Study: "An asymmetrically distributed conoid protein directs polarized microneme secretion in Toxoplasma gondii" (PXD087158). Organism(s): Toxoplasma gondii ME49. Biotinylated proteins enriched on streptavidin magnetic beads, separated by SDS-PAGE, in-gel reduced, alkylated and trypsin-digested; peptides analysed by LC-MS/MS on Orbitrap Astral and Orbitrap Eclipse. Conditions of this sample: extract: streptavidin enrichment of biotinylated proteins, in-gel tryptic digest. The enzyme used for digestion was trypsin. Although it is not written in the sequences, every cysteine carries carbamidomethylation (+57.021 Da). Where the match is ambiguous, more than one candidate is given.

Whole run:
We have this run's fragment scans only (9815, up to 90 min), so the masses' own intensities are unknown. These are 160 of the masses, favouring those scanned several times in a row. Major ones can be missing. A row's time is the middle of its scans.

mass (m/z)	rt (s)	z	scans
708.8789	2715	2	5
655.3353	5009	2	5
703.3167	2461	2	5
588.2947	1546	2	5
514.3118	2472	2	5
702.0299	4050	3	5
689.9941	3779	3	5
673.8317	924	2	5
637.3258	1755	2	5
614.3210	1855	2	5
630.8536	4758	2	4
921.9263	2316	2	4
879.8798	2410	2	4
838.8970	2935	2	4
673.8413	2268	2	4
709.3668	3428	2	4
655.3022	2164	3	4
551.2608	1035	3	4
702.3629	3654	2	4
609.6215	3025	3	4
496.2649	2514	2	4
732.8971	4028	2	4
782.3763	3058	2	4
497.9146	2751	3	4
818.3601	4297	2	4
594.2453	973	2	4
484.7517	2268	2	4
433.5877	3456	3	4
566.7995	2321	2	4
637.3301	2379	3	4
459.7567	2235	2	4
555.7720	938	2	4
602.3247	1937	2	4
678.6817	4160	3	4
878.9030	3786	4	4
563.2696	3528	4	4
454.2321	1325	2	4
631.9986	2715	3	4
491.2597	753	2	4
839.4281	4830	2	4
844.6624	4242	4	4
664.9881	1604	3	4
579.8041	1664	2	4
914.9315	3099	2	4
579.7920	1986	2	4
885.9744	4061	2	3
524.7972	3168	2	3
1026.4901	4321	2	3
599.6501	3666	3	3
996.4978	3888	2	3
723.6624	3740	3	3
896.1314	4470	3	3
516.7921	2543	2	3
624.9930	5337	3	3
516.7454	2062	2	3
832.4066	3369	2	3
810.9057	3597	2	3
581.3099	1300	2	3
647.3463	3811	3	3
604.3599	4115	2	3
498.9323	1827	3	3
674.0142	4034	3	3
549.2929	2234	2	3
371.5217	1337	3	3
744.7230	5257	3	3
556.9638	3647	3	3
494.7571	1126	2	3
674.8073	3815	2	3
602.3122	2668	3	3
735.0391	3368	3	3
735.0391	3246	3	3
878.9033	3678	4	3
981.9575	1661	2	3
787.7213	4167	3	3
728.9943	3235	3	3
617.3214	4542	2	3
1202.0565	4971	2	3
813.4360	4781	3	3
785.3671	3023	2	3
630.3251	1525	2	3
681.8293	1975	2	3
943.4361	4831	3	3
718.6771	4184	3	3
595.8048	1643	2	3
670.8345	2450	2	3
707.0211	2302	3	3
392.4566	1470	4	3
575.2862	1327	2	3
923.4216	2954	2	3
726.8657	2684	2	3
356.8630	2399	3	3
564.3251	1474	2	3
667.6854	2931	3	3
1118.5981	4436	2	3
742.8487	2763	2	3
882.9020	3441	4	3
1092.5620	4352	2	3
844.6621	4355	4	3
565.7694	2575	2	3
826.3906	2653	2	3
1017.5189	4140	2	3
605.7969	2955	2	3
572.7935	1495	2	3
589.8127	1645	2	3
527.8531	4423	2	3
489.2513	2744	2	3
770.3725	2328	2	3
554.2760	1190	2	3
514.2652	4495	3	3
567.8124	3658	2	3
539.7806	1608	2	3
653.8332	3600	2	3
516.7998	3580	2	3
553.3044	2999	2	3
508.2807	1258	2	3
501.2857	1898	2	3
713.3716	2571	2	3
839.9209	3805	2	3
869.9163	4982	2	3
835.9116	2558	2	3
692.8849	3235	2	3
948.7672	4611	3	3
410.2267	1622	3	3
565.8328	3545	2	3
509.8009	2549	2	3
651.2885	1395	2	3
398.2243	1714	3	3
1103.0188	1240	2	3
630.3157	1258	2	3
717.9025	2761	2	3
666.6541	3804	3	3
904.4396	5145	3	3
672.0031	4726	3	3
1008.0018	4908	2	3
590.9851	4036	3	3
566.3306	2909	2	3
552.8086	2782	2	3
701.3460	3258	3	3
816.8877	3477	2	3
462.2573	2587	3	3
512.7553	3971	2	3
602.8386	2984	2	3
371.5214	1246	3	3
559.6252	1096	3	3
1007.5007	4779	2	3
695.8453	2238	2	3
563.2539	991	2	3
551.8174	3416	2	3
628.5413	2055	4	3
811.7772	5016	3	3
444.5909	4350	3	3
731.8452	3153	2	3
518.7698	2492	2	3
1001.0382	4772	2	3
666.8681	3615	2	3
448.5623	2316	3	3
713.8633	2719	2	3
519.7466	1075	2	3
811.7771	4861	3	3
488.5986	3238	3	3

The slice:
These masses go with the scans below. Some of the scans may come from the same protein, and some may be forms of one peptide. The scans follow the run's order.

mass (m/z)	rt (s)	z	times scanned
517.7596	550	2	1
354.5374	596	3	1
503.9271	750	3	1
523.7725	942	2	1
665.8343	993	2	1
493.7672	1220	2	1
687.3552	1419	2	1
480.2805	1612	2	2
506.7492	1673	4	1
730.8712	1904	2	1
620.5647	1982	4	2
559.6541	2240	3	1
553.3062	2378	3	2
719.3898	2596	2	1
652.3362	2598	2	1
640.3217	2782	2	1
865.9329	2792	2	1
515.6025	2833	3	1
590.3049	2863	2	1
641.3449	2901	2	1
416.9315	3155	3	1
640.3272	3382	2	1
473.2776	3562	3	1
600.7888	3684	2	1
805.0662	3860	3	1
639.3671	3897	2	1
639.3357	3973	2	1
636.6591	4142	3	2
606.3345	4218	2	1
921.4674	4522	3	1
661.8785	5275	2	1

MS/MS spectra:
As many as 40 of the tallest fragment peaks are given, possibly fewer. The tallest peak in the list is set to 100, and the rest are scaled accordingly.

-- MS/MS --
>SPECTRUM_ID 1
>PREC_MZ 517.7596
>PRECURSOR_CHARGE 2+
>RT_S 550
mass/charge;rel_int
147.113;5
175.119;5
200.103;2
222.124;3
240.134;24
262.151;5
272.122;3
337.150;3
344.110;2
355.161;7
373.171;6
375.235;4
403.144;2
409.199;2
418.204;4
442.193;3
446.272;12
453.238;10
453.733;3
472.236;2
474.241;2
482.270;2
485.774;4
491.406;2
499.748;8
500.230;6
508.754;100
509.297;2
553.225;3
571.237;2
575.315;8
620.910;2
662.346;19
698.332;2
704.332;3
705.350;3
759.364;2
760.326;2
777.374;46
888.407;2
Explained peaks:
- 175.119: y1 +R
- 262.151: y2 +S
- 375.235: y3 +L
- 446.272: y4 +A
- 575.315: y5 +E
- 662.346: y6 +S
- 777.374: y7 +D
- 453.238: y8^2 +K
- 373.171: b3 +EKD
- 759.364: y7-18
- 240.134: b2-18
- 355.161: b3-18
- 442.193: b4-18
- 571.237: b5-18
- 508.754: precursor-18^2
- 403.144: int(DSEA)
Interpretation: EKDSEALSR
Confidence in the match: confident
Alternatives: none

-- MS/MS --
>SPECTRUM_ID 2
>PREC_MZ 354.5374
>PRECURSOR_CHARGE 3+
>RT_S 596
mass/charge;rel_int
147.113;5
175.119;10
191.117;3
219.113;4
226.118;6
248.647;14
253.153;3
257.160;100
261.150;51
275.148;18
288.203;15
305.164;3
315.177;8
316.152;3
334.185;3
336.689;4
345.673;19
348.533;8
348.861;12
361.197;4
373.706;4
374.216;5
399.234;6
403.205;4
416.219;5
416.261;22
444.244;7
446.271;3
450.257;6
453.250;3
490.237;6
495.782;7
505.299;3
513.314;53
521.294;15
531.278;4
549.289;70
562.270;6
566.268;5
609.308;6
Explained peaks:
- 175.119: y1 +R
- 288.203: y2 +L
- 416.261: y3 +Q
- 513.314: y4 +P
- 257.160: y4^2
- 374.216: y6^2 +PH
- 495.782: y8^2 +SR
- 315.177: b3 +ASR
- 549.289: b5 +PH
- 275.148: b5^2
- 444.244: b8^2 +PQL
- 399.234: y3-17
- 248.647: y4-17^2
- 531.278: b5-18
- 521.294: a5
- 348.533: precursor-18^3
- 348.861: precursor-17^3
- 226.118: int(PQ)
Interpretation: ASRPHPQLR
Confidence in the match: confident
Alternatives: none

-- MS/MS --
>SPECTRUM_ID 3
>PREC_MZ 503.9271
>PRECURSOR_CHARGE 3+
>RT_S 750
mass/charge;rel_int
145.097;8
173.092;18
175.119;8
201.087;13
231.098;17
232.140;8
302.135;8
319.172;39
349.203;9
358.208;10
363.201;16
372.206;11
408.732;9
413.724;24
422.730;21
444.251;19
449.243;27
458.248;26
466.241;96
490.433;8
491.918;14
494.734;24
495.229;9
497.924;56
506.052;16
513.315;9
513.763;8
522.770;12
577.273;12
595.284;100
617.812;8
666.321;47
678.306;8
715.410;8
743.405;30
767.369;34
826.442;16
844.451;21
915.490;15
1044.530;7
Explained peaks:
- 175.119: y1 +R
- 232.140: y2 +G
- 319.172: y3 +S
- 466.241: y4 +F
- 595.284: y5 +E
- 666.321: y6 +A
- 767.369: y7 +T
- 513.315: b4
- 743.405: b6 +TE
- 372.206: b6^2
- 844.451: b7 +T
- 422.730: b7^2
- 915.490: b8 +A
- 458.248: b8^2
- 1044.530: b9 +E
- 522.770: b9^2
- 577.273: y5-18
- 363.201: b6-18^2
- 826.442: b7-18
- 413.724: b7-18^2
- 449.243: b8-18^2
- 513.763: b9-18^2
- 715.410: a6
- 497.924: precursor-18^3
- 145.097: int(TA-28)
- 173.092: int(TA)
- 201.087: int(AE)
- 231.098: int(ET)
- 302.135: int(ETA)
Interpretation: KRVETETAEFSGR
Confidence in the match: confident
Alternatives: none

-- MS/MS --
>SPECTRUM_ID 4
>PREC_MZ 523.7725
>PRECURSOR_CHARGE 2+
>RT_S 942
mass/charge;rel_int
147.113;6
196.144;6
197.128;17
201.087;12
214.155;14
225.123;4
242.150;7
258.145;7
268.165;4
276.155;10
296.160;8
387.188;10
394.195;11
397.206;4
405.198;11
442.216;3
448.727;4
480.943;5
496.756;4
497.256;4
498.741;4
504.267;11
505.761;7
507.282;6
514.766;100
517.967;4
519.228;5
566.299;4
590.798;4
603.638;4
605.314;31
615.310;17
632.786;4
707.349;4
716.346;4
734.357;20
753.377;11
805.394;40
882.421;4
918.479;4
Explained peaks:
- 147.113: y1 +K
- 276.155: y2 +E
- 405.198: y3 +E
- 504.267: y4 +V
- 605.314: y5 +T
- 734.357: y6 +E
- 805.394: y7 +A
- 918.479: y8 +L
- 242.150: b2 +QL
- 258.145: y2-18
- 387.188: y3-18
- 716.346: y6-18
- 394.195: y7-18^2
- 225.123: b2-17
- 296.160: b3-17
- 753.377: b7-18
- 882.421: b8-18
- 214.155: a2
- 514.766: precursor-18^2
- 201.087: int(AE)
Interpretation: QLAETVEEK
Confidence in the match: confident
Alternatives: none

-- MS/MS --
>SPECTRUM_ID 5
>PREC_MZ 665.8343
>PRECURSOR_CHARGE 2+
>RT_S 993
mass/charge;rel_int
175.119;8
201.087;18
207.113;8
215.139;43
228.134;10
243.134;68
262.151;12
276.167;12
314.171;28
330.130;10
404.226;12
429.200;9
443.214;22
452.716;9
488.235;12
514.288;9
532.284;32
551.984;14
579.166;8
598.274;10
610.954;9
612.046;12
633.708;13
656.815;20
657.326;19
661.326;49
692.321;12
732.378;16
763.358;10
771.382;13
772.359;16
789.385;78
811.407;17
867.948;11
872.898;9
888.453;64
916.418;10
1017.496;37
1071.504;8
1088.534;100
Explained peaks:
- 175.119: y1 +R
- 276.167: y2 +T
- 404.226: y3 +Q
- 532.284: y4 +Q
- 661.326: y5 +E
- 789.385: y6 +Q
- 888.453: y7 +V
- 1017.496: y8 +E
- 1088.534: y9 +A
- 243.134: b2 +LE
- 314.171: b3 +A
- 443.214: b4 +E
- 771.382: y6-18
- 772.359: y6-17
- 1071.504: y9-17
- 215.139: a2
- 657.326: precursor-17^2
- 201.087: int(EA)
- 228.134: int(VQ)
- 330.130: int(EAE)
- 429.200: int(EAEV)
Interpretation: LEAEVQEQQTR
Confidence in the match: confident
Alternatives: none

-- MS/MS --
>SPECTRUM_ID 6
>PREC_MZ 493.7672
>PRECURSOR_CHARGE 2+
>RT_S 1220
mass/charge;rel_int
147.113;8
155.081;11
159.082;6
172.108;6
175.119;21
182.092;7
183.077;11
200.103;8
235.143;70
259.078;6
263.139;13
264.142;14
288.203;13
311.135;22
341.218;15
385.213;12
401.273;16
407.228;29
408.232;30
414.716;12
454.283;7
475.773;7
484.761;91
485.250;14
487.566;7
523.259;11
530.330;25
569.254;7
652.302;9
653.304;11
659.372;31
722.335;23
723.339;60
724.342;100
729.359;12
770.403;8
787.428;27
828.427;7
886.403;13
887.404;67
Explained peaks:
- 175.119: y1 +R
- 288.203: y2 +L
- 530.330: y4 +EL
- 659.372: y5 +E
- 787.428: y6 +Q
- 200.103: b2 +QA
- 770.403: y6-17
- 385.213: y6-18^2
- 182.092: b2-18
- 183.077: b2-17
- 311.135: b3-17
- 172.108: a2
- 484.761: precursor-18^2
- 485.250: precursor-17^2
Interpretation: QAQEELLR
Confidence in the match: confident
Alternatives: none

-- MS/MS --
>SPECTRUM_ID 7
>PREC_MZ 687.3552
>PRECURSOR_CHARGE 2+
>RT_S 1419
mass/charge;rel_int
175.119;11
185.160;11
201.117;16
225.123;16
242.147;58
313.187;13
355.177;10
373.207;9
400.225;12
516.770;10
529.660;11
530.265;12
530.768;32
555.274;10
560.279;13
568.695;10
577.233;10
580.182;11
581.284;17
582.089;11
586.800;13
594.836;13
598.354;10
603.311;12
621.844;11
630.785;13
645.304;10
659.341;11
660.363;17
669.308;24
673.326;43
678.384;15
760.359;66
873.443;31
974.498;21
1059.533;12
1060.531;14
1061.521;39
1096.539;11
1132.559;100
Explained peaks:
- 175.119: y1 +R
- 673.326: y7
- 760.359: y8 +S
- 873.443: y9 +L
- 974.498: y10 +T
- 1061.521: y11 +S
- 1132.559: y12 +A
- 242.147: b2 +IQ
- 313.187: b3 +A
- 225.123: b2-17
- 373.207: int(ASTL)
Interpretation: IQASTLSPTEGGGR
Confidence in the match: confident
Alternatives: none

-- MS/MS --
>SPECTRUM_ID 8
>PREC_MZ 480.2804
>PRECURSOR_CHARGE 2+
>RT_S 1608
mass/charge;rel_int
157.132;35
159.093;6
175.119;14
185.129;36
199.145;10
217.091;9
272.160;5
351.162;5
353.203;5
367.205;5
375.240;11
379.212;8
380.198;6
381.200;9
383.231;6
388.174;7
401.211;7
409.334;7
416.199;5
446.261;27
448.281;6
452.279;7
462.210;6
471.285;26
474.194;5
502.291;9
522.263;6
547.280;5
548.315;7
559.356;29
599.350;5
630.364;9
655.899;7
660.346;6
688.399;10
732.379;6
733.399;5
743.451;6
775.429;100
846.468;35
Explained peaks:
- 175.119: y1 +R
- 375.240: y3 +TV
- 559.356: y5 +LA
- 688.399: y6 +E
- 775.429: y7 +S
- 846.468: y8 +A
- 185.129: b2 +LA
- 272.160: b3 +S
- 379.212: y7-18^2
- 157.132: a2
Interpretation: LASELATVR
Confidence in the match: confident
Alternatives: none

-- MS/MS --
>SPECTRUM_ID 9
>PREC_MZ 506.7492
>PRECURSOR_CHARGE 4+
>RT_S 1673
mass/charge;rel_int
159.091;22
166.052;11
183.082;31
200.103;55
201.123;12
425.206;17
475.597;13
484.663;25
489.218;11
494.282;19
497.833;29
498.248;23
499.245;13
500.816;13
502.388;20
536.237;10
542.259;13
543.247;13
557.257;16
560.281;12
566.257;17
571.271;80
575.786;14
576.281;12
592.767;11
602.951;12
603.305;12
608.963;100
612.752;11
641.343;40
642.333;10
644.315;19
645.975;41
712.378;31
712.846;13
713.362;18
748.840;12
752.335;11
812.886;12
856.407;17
Explained peaks:
- 641.343: y5
- 712.378: y6 +A
- 575.786: y10^2
- 644.315: y11^2 +H
- 712.846: y12^2 +H
- 499.245: y13^3 +A
- 812.886: y14^2 +E
- 542.259: y14^3
- 856.407: y15^2 +S
- 571.271: y15^3
- 608.963: y16^3 +L
- 200.103: b2 +AQ
- 201.123: int(LS)
Interpretation: AQLSEAHHATEHAFATFR
Confidence in the match: confident
Alternatives: none

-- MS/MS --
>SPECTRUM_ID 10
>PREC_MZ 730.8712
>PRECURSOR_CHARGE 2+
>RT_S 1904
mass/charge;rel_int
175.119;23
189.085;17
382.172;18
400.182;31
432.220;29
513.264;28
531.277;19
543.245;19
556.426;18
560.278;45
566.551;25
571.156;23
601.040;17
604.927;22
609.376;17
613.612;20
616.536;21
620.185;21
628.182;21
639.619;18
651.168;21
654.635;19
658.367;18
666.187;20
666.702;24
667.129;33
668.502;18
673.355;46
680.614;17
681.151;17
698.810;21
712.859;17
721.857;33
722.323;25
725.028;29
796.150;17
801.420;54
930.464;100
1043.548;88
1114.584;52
Explained peaks:
- 175.119: y1 +R
- 432.220: y3 +EQ
- 560.278: y4 +Q
- 801.420: y6 +QL
- 930.464: y7 +E
- 1043.548: y8 +L
- 1114.584: y9 +A
- 189.085: b2 +TS
- 531.277: b6
- 400.182: b5-18
- 513.264: b6-18
Interpretation: TSGTALEQLQEQR
Confidence in the match: confident
Alternatives: none

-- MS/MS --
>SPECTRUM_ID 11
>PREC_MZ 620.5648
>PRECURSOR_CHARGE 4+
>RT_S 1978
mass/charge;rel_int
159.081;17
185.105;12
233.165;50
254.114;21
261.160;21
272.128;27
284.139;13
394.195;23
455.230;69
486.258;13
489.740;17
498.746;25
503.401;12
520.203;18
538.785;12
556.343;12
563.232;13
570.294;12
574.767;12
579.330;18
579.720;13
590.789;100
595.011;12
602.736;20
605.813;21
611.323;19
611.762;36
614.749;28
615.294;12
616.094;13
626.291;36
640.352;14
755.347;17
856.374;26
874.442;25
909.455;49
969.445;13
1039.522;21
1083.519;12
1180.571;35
Explained peaks:
- 640.352: y6
- 909.455: y9 +PGD
- 455.230: y9^2
- 498.746: y10^2 +S
- 1083.519: y11 +S
- 1180.571: y12 +P
- 590.789: y12^2
- 394.195: y12^3
- 261.160: b2 +LF
- 874.442: b8
- 489.740: y10-18^2
- 570.294: b11-18^2
- 605.813: b12-18^2
- 233.165: a2
Interpretation: LFSSRPGEPVSAAPSSPGDGSLHAR
Confidence in the match: probable
Alternatives: none

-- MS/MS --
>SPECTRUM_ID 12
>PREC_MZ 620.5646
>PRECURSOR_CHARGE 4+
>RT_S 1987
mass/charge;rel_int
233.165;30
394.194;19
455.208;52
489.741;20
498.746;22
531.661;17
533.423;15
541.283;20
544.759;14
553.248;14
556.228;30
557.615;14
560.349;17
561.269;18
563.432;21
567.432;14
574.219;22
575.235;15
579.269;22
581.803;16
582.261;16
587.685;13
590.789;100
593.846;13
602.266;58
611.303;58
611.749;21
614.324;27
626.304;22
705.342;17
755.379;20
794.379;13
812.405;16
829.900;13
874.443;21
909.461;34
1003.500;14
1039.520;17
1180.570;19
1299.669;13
Same precursor as scan 11 and at about the same time. Shared peaks include scan 11's b8, y9, y10^2, y12, y12^2 and y12^3.
Explained peaks:
- 755.379: y7
- 812.405: y8 +G
- 909.461: y9 +P
- 498.746: y10^2 +S
- 1180.570: y12 +PS
- 590.789: y12^2
- 394.194: y12^3
- 626.304: y13^2 +A
- 705.342: y15^2 +SA
- 874.443: b8
- 1299.669: b13
- 489.741: y10-18^2
- 233.165: a2
Interpretation: LFSSRPGEPVSAAPSSPGDGSLHAR
Confidence in the match: probable
Alternatives: none

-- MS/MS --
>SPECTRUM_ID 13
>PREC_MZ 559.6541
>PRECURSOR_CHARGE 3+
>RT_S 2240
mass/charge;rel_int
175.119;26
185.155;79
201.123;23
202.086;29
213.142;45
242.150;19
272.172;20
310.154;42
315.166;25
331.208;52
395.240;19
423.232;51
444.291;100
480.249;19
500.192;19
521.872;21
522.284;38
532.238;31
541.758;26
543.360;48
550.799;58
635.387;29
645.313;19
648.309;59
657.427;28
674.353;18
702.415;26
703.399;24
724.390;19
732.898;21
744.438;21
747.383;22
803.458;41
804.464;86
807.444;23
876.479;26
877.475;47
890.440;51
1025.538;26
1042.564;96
Explained peaks:
- 175.119: y1 +R
- 331.208: y3 +VG
- 444.291: y4 +L
- 543.360: y5 +V
- 744.438: y7 +SN
- 1042.564: y10 +PSN
- 732.898: y14^2
- 635.387: b6
- 1025.538: y10-17
- 724.390: y14-17^2
- 423.232: int(ATHI)
Interpretation: IVATHIPSNSNVLVGR
Confidence in the match: probable
Alternatives: none

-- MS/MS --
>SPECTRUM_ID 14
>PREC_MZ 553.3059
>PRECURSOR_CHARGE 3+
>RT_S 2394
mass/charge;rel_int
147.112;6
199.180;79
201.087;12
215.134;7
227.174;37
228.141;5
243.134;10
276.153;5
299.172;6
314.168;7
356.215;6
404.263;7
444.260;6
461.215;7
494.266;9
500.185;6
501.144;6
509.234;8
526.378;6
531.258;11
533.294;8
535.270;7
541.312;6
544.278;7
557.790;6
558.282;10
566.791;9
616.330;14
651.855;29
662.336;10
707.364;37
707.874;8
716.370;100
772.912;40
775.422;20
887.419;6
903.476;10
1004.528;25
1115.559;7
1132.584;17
Explained peaks:
- 147.112: y1 +K
- 276.153: y2 +E
- 533.294: y4 +EK
- 662.336: y5 +E
- 775.422: y6 +L
- 903.476: y7 +Q
- 1004.528: y8 +T
- 1132.584: y9 +Q
- 566.791: y9^2
- 616.330: y10^2 +V
- 651.855: y11^2 +A
- 716.370: y12^2 +E
- 772.912: y13^2 +L
- 227.174: b2 +LL
- 356.215: b3 +E
- 1115.559: y9-17
- 557.790: y9-18^2
- 558.282: y9-17^2
- 707.364: y12-18^2
- 199.180: a2
- 201.087: int(EA)
- 243.134: int(LE)
- 299.172: int(AVQ)
- 314.168: int(LEA)
Interpretation: LLEAVQTQLEEKEK
Confidence in the match: confident
Alternatives: none

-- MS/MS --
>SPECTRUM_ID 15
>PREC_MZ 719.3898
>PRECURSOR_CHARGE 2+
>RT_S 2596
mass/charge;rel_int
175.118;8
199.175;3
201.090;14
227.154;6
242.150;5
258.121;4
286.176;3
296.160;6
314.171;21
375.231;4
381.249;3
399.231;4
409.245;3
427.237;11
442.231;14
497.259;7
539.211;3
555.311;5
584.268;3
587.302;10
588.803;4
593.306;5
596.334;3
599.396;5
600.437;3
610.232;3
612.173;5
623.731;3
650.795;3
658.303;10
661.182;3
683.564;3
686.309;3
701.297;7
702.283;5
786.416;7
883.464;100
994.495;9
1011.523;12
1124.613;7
Explained peaks:
- 175.118: y1 +R
- 375.231: y3 +SL
- 786.416: y8
- 883.464: y9 +P
- 442.231: y9^2
- 1011.523: y10 +Q
- 1124.613: y11 +L
- 201.090: b2 +EA
- 314.171: b3 +I
- 555.311: b5 +LQ
- 994.495: y10-17
- 497.259: y10-18^2
- 296.160: b3-18
- 409.245: b4-18
- 286.176: a3
- 242.150: int(LQ)
Interpretation: EAILQPGAAPDSLR
Confidence in the match: confident
Alternatives: none

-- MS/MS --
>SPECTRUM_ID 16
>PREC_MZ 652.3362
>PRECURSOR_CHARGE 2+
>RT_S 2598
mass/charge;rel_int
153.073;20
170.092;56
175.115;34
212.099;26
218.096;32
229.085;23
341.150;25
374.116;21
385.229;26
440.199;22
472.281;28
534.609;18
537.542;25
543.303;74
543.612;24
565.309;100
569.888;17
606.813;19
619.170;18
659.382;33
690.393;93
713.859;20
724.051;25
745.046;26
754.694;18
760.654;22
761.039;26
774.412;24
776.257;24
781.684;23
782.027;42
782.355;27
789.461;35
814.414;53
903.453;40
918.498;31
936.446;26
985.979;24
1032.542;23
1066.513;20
Explained peaks:
- 472.281: y4
- 690.393: y6 +FA
- 789.461: y7 +V
- 918.498: y8 +E
- 1032.542: y9 +N
- 565.309: y10^2 +P
Interpretation: SSPNEVFASPLR
Confidence in the match: confident
Alternatives: none

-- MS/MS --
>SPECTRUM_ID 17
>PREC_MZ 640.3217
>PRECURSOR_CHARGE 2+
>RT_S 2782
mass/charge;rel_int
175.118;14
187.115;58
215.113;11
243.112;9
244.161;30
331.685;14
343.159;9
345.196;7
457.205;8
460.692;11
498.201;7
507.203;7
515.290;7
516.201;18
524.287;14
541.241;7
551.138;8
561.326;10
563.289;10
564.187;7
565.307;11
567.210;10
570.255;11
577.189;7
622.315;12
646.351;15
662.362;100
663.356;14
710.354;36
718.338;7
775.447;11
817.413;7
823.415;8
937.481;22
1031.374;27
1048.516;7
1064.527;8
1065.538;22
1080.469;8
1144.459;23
Explained peaks:
- 563.289: y5
- 710.354: y6 +F
- 937.481: y8 +NI
- 1065.538: y9 +Q
- 343.159: b3 +DVQ
- 457.205: b4 +N
- 646.351: y6-64
- 1048.516: y9-17
Interpretation: DVQNIFM[Oxidation]ATPK
Confidence in the match: confident
Alternatives: none

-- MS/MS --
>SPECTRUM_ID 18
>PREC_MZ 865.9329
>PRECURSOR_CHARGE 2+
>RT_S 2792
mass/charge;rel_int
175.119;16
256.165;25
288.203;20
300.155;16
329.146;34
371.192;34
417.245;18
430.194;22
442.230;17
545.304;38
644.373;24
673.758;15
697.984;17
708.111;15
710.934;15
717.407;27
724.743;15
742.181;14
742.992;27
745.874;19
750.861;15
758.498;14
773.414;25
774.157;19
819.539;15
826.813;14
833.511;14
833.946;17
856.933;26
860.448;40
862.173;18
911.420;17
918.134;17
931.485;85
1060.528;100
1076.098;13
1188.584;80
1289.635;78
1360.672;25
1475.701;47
Explained peaks:
- 175.119: y1 +R
- 288.203: y2 +L
- 417.245: y3 +E
- 545.304: y4 +Q
- 644.373: y5 +V
- 773.414: y6 +E
- 860.448: y7 +S
- 931.485: y8 +A
- 1060.528: y9 +E
- 1188.584: y10 +Q
- 1289.635: y11 +T
- 1360.672: y12 +A
- 1475.701: y13 +D
- 256.165: b3 +AAL
- 371.192: b4 +D
- 442.230: b5 +A
- 856.933: precursor-18^2
- 300.155: int(ALD)
- 329.146: int(QEA)
- 430.194: int(ATQE)
Interpretation: AALDATQEASEVQELR
Confidence in the match: confident
Alternatives: none

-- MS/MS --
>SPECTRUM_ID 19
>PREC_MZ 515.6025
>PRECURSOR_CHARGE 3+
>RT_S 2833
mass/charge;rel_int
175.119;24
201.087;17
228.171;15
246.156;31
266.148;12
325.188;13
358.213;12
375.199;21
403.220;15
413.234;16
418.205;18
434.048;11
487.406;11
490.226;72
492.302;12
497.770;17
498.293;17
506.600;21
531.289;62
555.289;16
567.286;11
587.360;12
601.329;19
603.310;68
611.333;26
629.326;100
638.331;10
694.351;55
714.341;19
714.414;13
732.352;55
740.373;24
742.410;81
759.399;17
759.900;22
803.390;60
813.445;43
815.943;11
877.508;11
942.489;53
Explained peaks:
- 175.119: y1 +R
- 246.156: y2 +A
- 375.199: y3 +E
- 490.226: y4 +D
- 603.310: y5 +L
- 732.352: y6 +E
- 803.390: y7 +A
- 629.326: b5
- 742.410: b6 +L
- 813.445: b7 +A
- 942.489: b8 +E
- 714.341: y6-18
- 601.329: a5
- 714.414: a6
- 201.087: int(AE)
Interpretation: RTEELLAELDEAR
Confidence in the match: confident
Alternatives: none

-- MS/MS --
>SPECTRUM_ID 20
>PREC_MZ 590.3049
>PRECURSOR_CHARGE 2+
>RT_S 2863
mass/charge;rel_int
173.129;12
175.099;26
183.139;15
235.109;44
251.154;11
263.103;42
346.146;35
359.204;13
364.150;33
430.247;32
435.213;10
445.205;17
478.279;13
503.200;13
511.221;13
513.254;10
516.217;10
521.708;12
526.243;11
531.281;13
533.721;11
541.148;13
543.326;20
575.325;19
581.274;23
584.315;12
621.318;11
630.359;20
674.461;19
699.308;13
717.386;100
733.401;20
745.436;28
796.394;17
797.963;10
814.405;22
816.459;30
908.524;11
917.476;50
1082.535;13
Explained peaks:
- 359.204: y3 +PSR
- 543.326: y5 +LA
- 630.359: y6 +S
- 717.386: y7 +S
- 816.459: y8 +V
- 263.103: b2 +DF
- 364.150: b3 +T
- 445.205: b4-18
- 235.109: a2
Interpretation: DFTVSSLAPSR
Confidence in the match: confident
Alternatives: none

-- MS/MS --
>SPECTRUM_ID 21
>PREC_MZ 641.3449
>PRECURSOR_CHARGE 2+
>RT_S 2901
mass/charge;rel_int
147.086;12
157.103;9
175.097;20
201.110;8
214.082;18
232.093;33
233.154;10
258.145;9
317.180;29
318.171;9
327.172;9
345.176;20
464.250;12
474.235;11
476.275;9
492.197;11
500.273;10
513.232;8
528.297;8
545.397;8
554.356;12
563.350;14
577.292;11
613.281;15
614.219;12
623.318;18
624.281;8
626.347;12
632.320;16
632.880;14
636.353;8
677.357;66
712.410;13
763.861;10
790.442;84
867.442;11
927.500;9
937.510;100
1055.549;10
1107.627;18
Explained peaks:
- 677.357: y6
- 790.442: y7 +L
- 937.510: y8 +F
- 232.093: b3 +SSG
- 345.176: b4 +L
- 214.082: b3-18
- 474.235: b5-18
- 317.180: a4
- 258.145: int(SGL)
Interpretation: SSGLFLNSTSLR
Confidence in the match: confident
Alternatives: none

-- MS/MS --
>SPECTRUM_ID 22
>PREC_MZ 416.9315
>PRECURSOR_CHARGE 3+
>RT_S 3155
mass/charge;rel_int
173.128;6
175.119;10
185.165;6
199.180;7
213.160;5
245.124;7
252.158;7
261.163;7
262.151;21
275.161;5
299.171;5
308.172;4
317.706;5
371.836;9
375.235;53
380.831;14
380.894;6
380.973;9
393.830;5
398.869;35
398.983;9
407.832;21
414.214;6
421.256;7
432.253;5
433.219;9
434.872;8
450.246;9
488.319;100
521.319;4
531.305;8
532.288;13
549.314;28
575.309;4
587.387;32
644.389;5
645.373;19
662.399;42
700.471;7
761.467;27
Explained peaks:
- 175.119: y1 +R
- 262.151: y2 +S
- 375.235: y3 +L
- 488.319: y4 +L
- 587.387: y5 +V
- 700.471: y6 +L
- 450.246: b4
- 549.314: b5 +V
- 275.161: b5^2
- 662.399: b6 +L
- 761.467: b7 +V
- 245.124: y2-17
- 433.219: b4-17
- 531.305: b5-18
- 532.288: b5-17
- 644.389: b6-18
- 645.373: b6-17
- 521.319: a5
- 185.165: int(VL-28)
- 213.160: int(VL)
- 308.172: int(HAV)
- 421.256: int(LHAV)
Interpretation: QLHAVLVLLSR
Confidence in the match: confident
Alternatives: none

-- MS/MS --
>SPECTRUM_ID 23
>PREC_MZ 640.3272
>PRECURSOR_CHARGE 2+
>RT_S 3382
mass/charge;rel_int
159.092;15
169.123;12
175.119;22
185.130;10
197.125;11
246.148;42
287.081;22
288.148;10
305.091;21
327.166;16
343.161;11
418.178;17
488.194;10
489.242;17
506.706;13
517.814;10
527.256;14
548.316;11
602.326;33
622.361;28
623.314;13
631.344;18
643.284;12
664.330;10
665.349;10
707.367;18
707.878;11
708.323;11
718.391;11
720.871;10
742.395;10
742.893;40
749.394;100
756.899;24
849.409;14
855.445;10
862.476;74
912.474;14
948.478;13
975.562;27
Explained peaks:
- 175.119: y1 +R
- 489.242: y4 +QDA
- 602.326: y5 +L
- 749.394: y6 +F
- 862.476: y7 +L
- 975.562: y8 +L
- 305.091: b3 +GSC
- 418.178: b4 +L
- 287.081: b3-18
Interpretation: GSCLLFLQDAR
Confidence in the match: confident
Alternatives: none

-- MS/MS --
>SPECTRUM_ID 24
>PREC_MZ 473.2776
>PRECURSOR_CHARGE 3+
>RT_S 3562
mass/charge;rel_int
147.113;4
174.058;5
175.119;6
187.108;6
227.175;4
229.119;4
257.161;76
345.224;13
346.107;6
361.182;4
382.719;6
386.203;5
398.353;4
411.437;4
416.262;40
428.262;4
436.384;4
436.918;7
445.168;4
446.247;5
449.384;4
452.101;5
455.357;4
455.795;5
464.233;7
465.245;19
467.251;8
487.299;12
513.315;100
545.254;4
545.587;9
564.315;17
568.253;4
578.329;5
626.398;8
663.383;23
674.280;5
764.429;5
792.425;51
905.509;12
Explained peaks:
- 175.119: y1 +R
- 345.224: y3 +AV
- 416.262: y4 +A
- 513.315: y5 +P
- 257.161: y5^2
- 626.398: y6 +L
- 465.245: b4
- 564.315: b5 +V
- 663.383: b6 +V
- 792.425: b7 +E
- 905.509: b8 +L
- 187.108: a2
- 764.429: a7
- 229.119: int(VE)
Interpretation: DVLHVVELPAAVR
Confidence in the match: confident
Alternatives: none

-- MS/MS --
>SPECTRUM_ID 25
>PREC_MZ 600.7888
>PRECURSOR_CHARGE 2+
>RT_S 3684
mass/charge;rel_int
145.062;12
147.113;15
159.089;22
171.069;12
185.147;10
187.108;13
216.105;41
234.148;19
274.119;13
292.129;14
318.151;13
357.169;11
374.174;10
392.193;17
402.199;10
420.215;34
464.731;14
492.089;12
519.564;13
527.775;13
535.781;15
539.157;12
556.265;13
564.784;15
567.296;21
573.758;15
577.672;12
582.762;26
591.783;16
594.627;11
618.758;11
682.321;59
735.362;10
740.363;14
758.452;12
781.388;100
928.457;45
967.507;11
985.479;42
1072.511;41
Explained peaks:
- 147.113: y1 +K
- 234.148: y2 +S
- 567.296: y4 +FW
- 682.321: y5 +D
- 781.388: y6 +V
- 928.457: y7 +F
- 464.731: y7^2
- 985.479: y8 +G
- 1072.511: y9 +S
- 591.783: precursor-18^2
- 145.062: int(SG)
- 274.119: int(WS)
- 292.129: int(SGF)
- 159.089: immonium W
Interpretation: GASGFVDFWSK
Confidence in the match: confident
Alternatives: none

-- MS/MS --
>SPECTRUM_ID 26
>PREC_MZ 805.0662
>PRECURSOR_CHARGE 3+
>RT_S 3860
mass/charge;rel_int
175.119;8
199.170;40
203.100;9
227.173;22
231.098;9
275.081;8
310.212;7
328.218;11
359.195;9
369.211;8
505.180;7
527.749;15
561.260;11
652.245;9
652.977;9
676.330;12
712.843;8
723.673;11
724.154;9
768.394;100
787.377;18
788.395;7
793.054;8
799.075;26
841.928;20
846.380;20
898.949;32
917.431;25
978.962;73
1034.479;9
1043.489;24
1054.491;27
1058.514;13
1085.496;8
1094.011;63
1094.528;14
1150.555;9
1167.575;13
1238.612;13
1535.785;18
Explained peaks:
- 175.119: y1 +R
- 561.260: y4 +QEE
- 917.431: y8
- 1054.491: y9 +H
- 527.749: y9^2
- 1167.575: y10 +I
- 1238.612: y11 +A
- 1535.785: y14 +PSI
- 768.394: y14^2
- 841.928: y15^2 +F
- 898.949: y16^2 +N
- 978.962: y17^2 +C
- 1043.489: y18^2 +E
- 1094.011: y19^2 +T
- 1150.555: y20^2 +L
- 227.173: b2 +LL
- 1034.479: y18-18^2
- 1085.496: y19-17^2
- 310.212: b3-18
- 231.098: int(TE)
- 275.081: int(CN)
- 369.211: int(PSIA)
Interpretation: LLTECNFPSIAIHAGLDQEER
Confidence in the match: confident
Alternatives: none

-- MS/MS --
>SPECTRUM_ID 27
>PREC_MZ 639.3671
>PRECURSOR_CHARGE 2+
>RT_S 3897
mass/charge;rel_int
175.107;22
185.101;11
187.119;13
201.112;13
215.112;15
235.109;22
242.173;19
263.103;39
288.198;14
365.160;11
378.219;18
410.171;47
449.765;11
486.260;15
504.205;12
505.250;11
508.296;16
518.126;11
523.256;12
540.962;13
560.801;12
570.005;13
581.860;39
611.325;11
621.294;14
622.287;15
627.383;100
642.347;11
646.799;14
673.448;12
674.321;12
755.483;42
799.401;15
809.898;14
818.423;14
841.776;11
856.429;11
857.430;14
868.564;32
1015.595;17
Explained peaks:
- 627.383: y5
- 755.483: y6 +K
- 868.564: y7 +L
- 581.860: y9^2 +FF
- 263.103: b2 +DF
- 410.171: b3 +F
- 523.256: b4 +L
- 505.250: b4-18
- 235.109: a2
Interpretation: DFFLKPELLR
Confidence in the match: confident
Alternatives: none

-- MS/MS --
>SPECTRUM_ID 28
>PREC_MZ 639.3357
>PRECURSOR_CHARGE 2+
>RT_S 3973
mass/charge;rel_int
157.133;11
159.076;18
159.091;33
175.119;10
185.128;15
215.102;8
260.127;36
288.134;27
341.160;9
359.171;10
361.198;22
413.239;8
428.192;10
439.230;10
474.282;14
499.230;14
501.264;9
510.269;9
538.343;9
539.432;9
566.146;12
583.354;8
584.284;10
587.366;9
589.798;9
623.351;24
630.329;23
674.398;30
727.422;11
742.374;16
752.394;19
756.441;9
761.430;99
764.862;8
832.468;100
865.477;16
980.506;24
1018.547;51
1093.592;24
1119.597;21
Explained peaks:
- 175.119: y1 +R
- 361.198: y2 +W
- 474.282: y3 +L
- 587.366: y4 +L
- 674.398: y5 +S
- 761.430: y6 +S
- 832.468: y7 +A
- 1018.547: y8 +W
- 1119.597: y9 +T
- 159.076: b2 +SA
- 260.127: b3 +T
- 501.264: y8-17^2
- 428.192: b4-18
- 499.230: b5-18
- 630.329: precursor-18^2
- 288.134: int(TW)
- 341.160: int(ATW-18)
- 359.171: int(ATW)
- 159.091: immonium W
Interpretation: SATWASSLLWR
Confidence in the match: confident
Alternatives: none
Likely interfering peptide: LALDLEIATYR (2+), giving b2 185.128, b4 413.239, y3 439.230, y4 510.269, y5 623.351, y6 752.394, y7 865.477, y8 980.506, y9 1093.592

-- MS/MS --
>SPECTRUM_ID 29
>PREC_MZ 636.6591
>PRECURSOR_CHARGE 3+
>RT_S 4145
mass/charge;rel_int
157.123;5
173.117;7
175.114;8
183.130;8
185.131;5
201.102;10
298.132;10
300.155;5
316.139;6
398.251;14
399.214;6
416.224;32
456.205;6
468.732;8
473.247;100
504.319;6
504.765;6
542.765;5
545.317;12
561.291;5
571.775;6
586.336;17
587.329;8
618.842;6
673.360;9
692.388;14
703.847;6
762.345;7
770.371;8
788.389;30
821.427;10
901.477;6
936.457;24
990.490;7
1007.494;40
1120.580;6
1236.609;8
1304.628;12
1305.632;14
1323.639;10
Explained peaks:
- 416.224: y4
- 473.247: y5 +G
- 586.336: y6 +L
- 673.360: y7 +S
- 788.389: y8 +D
- 901.477: y9 +L
- 398.251: b3 +RLQ
- 545.317: b4 +F
- 692.388: b5 +F
- 821.427: b6 +E
- 936.457: b7 +D
- 468.732: b7^2
- 1007.494: b8 +A
- 1120.580: b9 +L
- 770.371: y8-18
- 1304.628: b11-18
- 300.155: int(DAL)
- 1305.632: b11-18+i
Interpretation: RLQFFEDALDSLGPSGR
Confidence in the match: confident
Alternatives: none

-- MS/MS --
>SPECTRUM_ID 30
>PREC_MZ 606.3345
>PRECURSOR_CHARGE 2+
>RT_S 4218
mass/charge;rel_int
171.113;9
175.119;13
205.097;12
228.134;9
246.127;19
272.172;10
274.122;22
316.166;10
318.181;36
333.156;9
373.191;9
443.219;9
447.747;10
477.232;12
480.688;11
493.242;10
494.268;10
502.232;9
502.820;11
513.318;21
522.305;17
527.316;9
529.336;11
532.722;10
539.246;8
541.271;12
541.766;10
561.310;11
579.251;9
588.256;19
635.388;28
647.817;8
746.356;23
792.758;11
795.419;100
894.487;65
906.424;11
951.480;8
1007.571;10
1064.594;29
Explained peaks:
- 175.119: y1 +R
- 522.305: y4 +AYL
- 635.388: y5 +L
- 795.419: y6 +C
- 894.487: y7 +V
- 447.747: y7^2
- 1007.571: y8 +I
- 1064.594: y9 +G
- 205.097: b2 +FG
- 318.181: b3 +I
- 171.113: int(GI)
- 246.127: int(CL-28)
- 274.122: int(CL)
- 373.191: int(IVC)
Interpretation: FGIVCLAYLR
Confidence in the match: confident
Alternatives: none

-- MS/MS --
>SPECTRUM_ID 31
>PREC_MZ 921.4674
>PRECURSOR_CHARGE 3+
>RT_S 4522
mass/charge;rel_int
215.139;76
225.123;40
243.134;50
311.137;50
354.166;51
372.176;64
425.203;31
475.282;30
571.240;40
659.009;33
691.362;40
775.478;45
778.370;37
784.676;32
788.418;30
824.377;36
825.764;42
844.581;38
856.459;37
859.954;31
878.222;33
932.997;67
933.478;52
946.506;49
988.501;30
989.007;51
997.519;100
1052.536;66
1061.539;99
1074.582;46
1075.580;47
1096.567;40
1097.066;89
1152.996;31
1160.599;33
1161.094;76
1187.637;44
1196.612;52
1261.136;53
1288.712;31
Explained peaks:
- 475.282: y4
- 691.362: y6 +SE
- 946.506: y9 +AAL
- 1074.582: y10 +Q
- 1288.712: y12 +TL
- 788.418: y15^2 +SEA
- 932.997: y18^2 +FAA
- 1096.567: y21^2 +AQQ
- 1160.599: y22^2 +Q
- 243.134: b2 +EL
- 372.176: b3 +E
- 988.501: y19-17^2
- 1052.536: y20-17^2
- 225.123: b2-18
- 354.166: b3-18
- 425.203: b4-18
- 215.139: a2
- 989.007: y19-17^2+i
- 1075.580: y10+i
- 1097.066: y21^2+i
- 1161.094: y22^2+i
Interpretation: ELEAQAQQFAASEATLQAALSEAEKK
Confidence in the match: probable
Alternatives: none

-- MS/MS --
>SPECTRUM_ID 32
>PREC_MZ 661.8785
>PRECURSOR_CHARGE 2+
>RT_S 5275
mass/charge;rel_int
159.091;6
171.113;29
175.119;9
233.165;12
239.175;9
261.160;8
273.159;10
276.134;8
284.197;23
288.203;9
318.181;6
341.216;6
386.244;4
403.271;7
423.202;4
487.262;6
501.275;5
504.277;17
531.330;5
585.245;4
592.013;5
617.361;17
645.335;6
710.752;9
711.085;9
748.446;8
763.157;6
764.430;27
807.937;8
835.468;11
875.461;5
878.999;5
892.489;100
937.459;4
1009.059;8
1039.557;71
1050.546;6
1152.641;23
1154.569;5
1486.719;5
Explained peaks:
- 175.119: y1 +R
- 288.203: y2 +I
- 504.277: y4 +SE
- 617.361: y5 +L
- 764.430: y6 +F
- 835.468: y7 +A
- 892.489: y8 +G
- 1039.557: y9 +F
- 1152.641: y10 +L
- 171.113: b2 +GI
- 284.197: b3 +L
- 875.461: y8-17
- 233.165: int(LF-28)
- 261.160: int(LF)
- 276.134: int(FGA)
- 318.181: int(LFG)
- 423.202: int(FGAF)
Interpretation: GILFGAFLSEIR
Confidence in the match: confident
Alternatives: none

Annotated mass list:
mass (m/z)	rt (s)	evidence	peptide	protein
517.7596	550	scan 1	EKDSEALSR	Surface antigen repeat-containing protein (S8GRL1)
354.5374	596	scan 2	ASRPHPQLR	Oxidation resistance protein 1 (S8F1M2)
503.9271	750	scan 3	KRVETETAEFSGR	Surface antigen repeat-containing protein (S8GRL1)
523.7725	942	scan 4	QLAETVEEK	Surface antigen repeat-containing protein (S8GRL1)
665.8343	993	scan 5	LEAEVQEQQTR	Surface antigen repeat-containing protein (S8GRL1)
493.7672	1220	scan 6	QAQEELLR	Surface antigen repeat-containing protein (S8GRL1)
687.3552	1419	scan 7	IQASTLSPTEGGGR	Oxidation resistance protein 1 (S8F1M2)
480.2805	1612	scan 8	LASELATVR	Surface antigen repeat-containing protein (S8GRL1)
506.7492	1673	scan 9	AQLSEAHHATEHAFATFR	Surface antigen repeat-containing protein (S8GRL1)
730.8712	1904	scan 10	TSGTALEQLQEQR	Surface antigen repeat-containing protein (S8GRL1)
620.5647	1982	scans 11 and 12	LFSSRPGEPVSAAPSSPGDGSLHAR	Oxidation resistance protein 1 (S8F1M2)
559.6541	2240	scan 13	IVATHIPSNSNVLVGR	Oxidation resistance protein 1 (S8F1M2)
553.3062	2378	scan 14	LLEAVQTQLEEKEK	Surface antigen repeat-containing protein (S8GRL1)
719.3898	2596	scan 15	EAILQPGAAPDSLR	Oxidation resistance protein 1 (S8F1M2)
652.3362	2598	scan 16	SSPNEVFASPLR	Oxidation resistance protein 1 (S8F1M2)
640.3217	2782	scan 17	DVQNIFM[Oxidation]ATPK	DDX39
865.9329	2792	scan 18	AALDATQEASEVQELR	Surface antigen repeat-containing protein (S8GRL1)
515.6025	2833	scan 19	RTEELLAELDEAR	Surface antigen repeat-containing protein (S8GRL1)
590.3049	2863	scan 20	DFTVSSLAPSR	C2 domain-containing protein (S8GE76)
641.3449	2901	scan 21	SSGLFLNSTSLR	Oxidation resistance protein 1 (S8F1M2)
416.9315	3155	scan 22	QLHAVLVLLSR	Surface antigen repeat-containing protein (S8GRL1)
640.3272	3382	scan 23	GSCLLFLQDAR	Oxidation resistance protein 1 (S8F1M2)
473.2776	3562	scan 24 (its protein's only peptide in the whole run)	DVLHVVELPAAVR	WD domain, G-beta repeat-containing protein (S8GIK8) (rests on one peptide)
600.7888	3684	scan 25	GASGFVDFWSK	Oxidation resistance protein 1 (S8F1M2)
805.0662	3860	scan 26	LLTECNFPSIAIHAGLDQEER	DDX39
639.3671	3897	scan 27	DFFLKPELLR	DDX39
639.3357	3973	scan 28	SATWASSLLWR	Oxidation resistance protein 1 (S8F1M2)
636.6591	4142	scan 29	RLQFFEDALDSLGPSGR	Surface antigen repeat-containing protein (S8GRL1)
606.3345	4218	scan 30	FGIVCLAYLR	C2 domain-containing protein (S8GE76)
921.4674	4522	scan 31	ELEAQAQQFAASEATLQAALSEAEKK	Surface antigen repeat-containing protein (S8GRL1)
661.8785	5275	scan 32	GILFGAFLSEIR	Oxidation resistance protein 1 (S8F1M2)

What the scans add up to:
- Scans 1, 3, 4, 5, 6, 8, 9, 10, 14, 18, 19, 22, 29 and 31: 14 peptides of Surface antigen repeat-containing protein (TGME49_213392, S8GRL1). These scans cover residues 932-944, 960-970, 1180-1187, 1220-1230, 1294-1302, 1385-1402, 1633-1641, 1644-1652, 1736-1749, 1802-1827, 1929-1944, 2090-2102, 2116-2128 and 2168-2184 of its 2315 residues.
- Scans 2, 7, 11, 12, 13, 15, 16, 21, 23, 25, 28 and 32: 11 peptides of Oxidation resistance protein 1 (TGME49_262390, S8F1M2). These scans cover residues 84-94, 126-162, 181-194, 246-257, 722-735, 908-918, 1020-1035, 1122-1130 and 1270-1292 of its 1393 residues.
- Scans 17, 26 and 27: 3 peptides of RNA helicase (DDX39, A0A125YNR2). These scans cover residues 48-57, 218-228 and 314-334 of its 434 residues.
- Scans 20 and 30: 2 peptides of C2 domain-containing protein (TGME49_203240, S8GE76). These scans cover residues 138-148 and 709-718 of its 739 residues.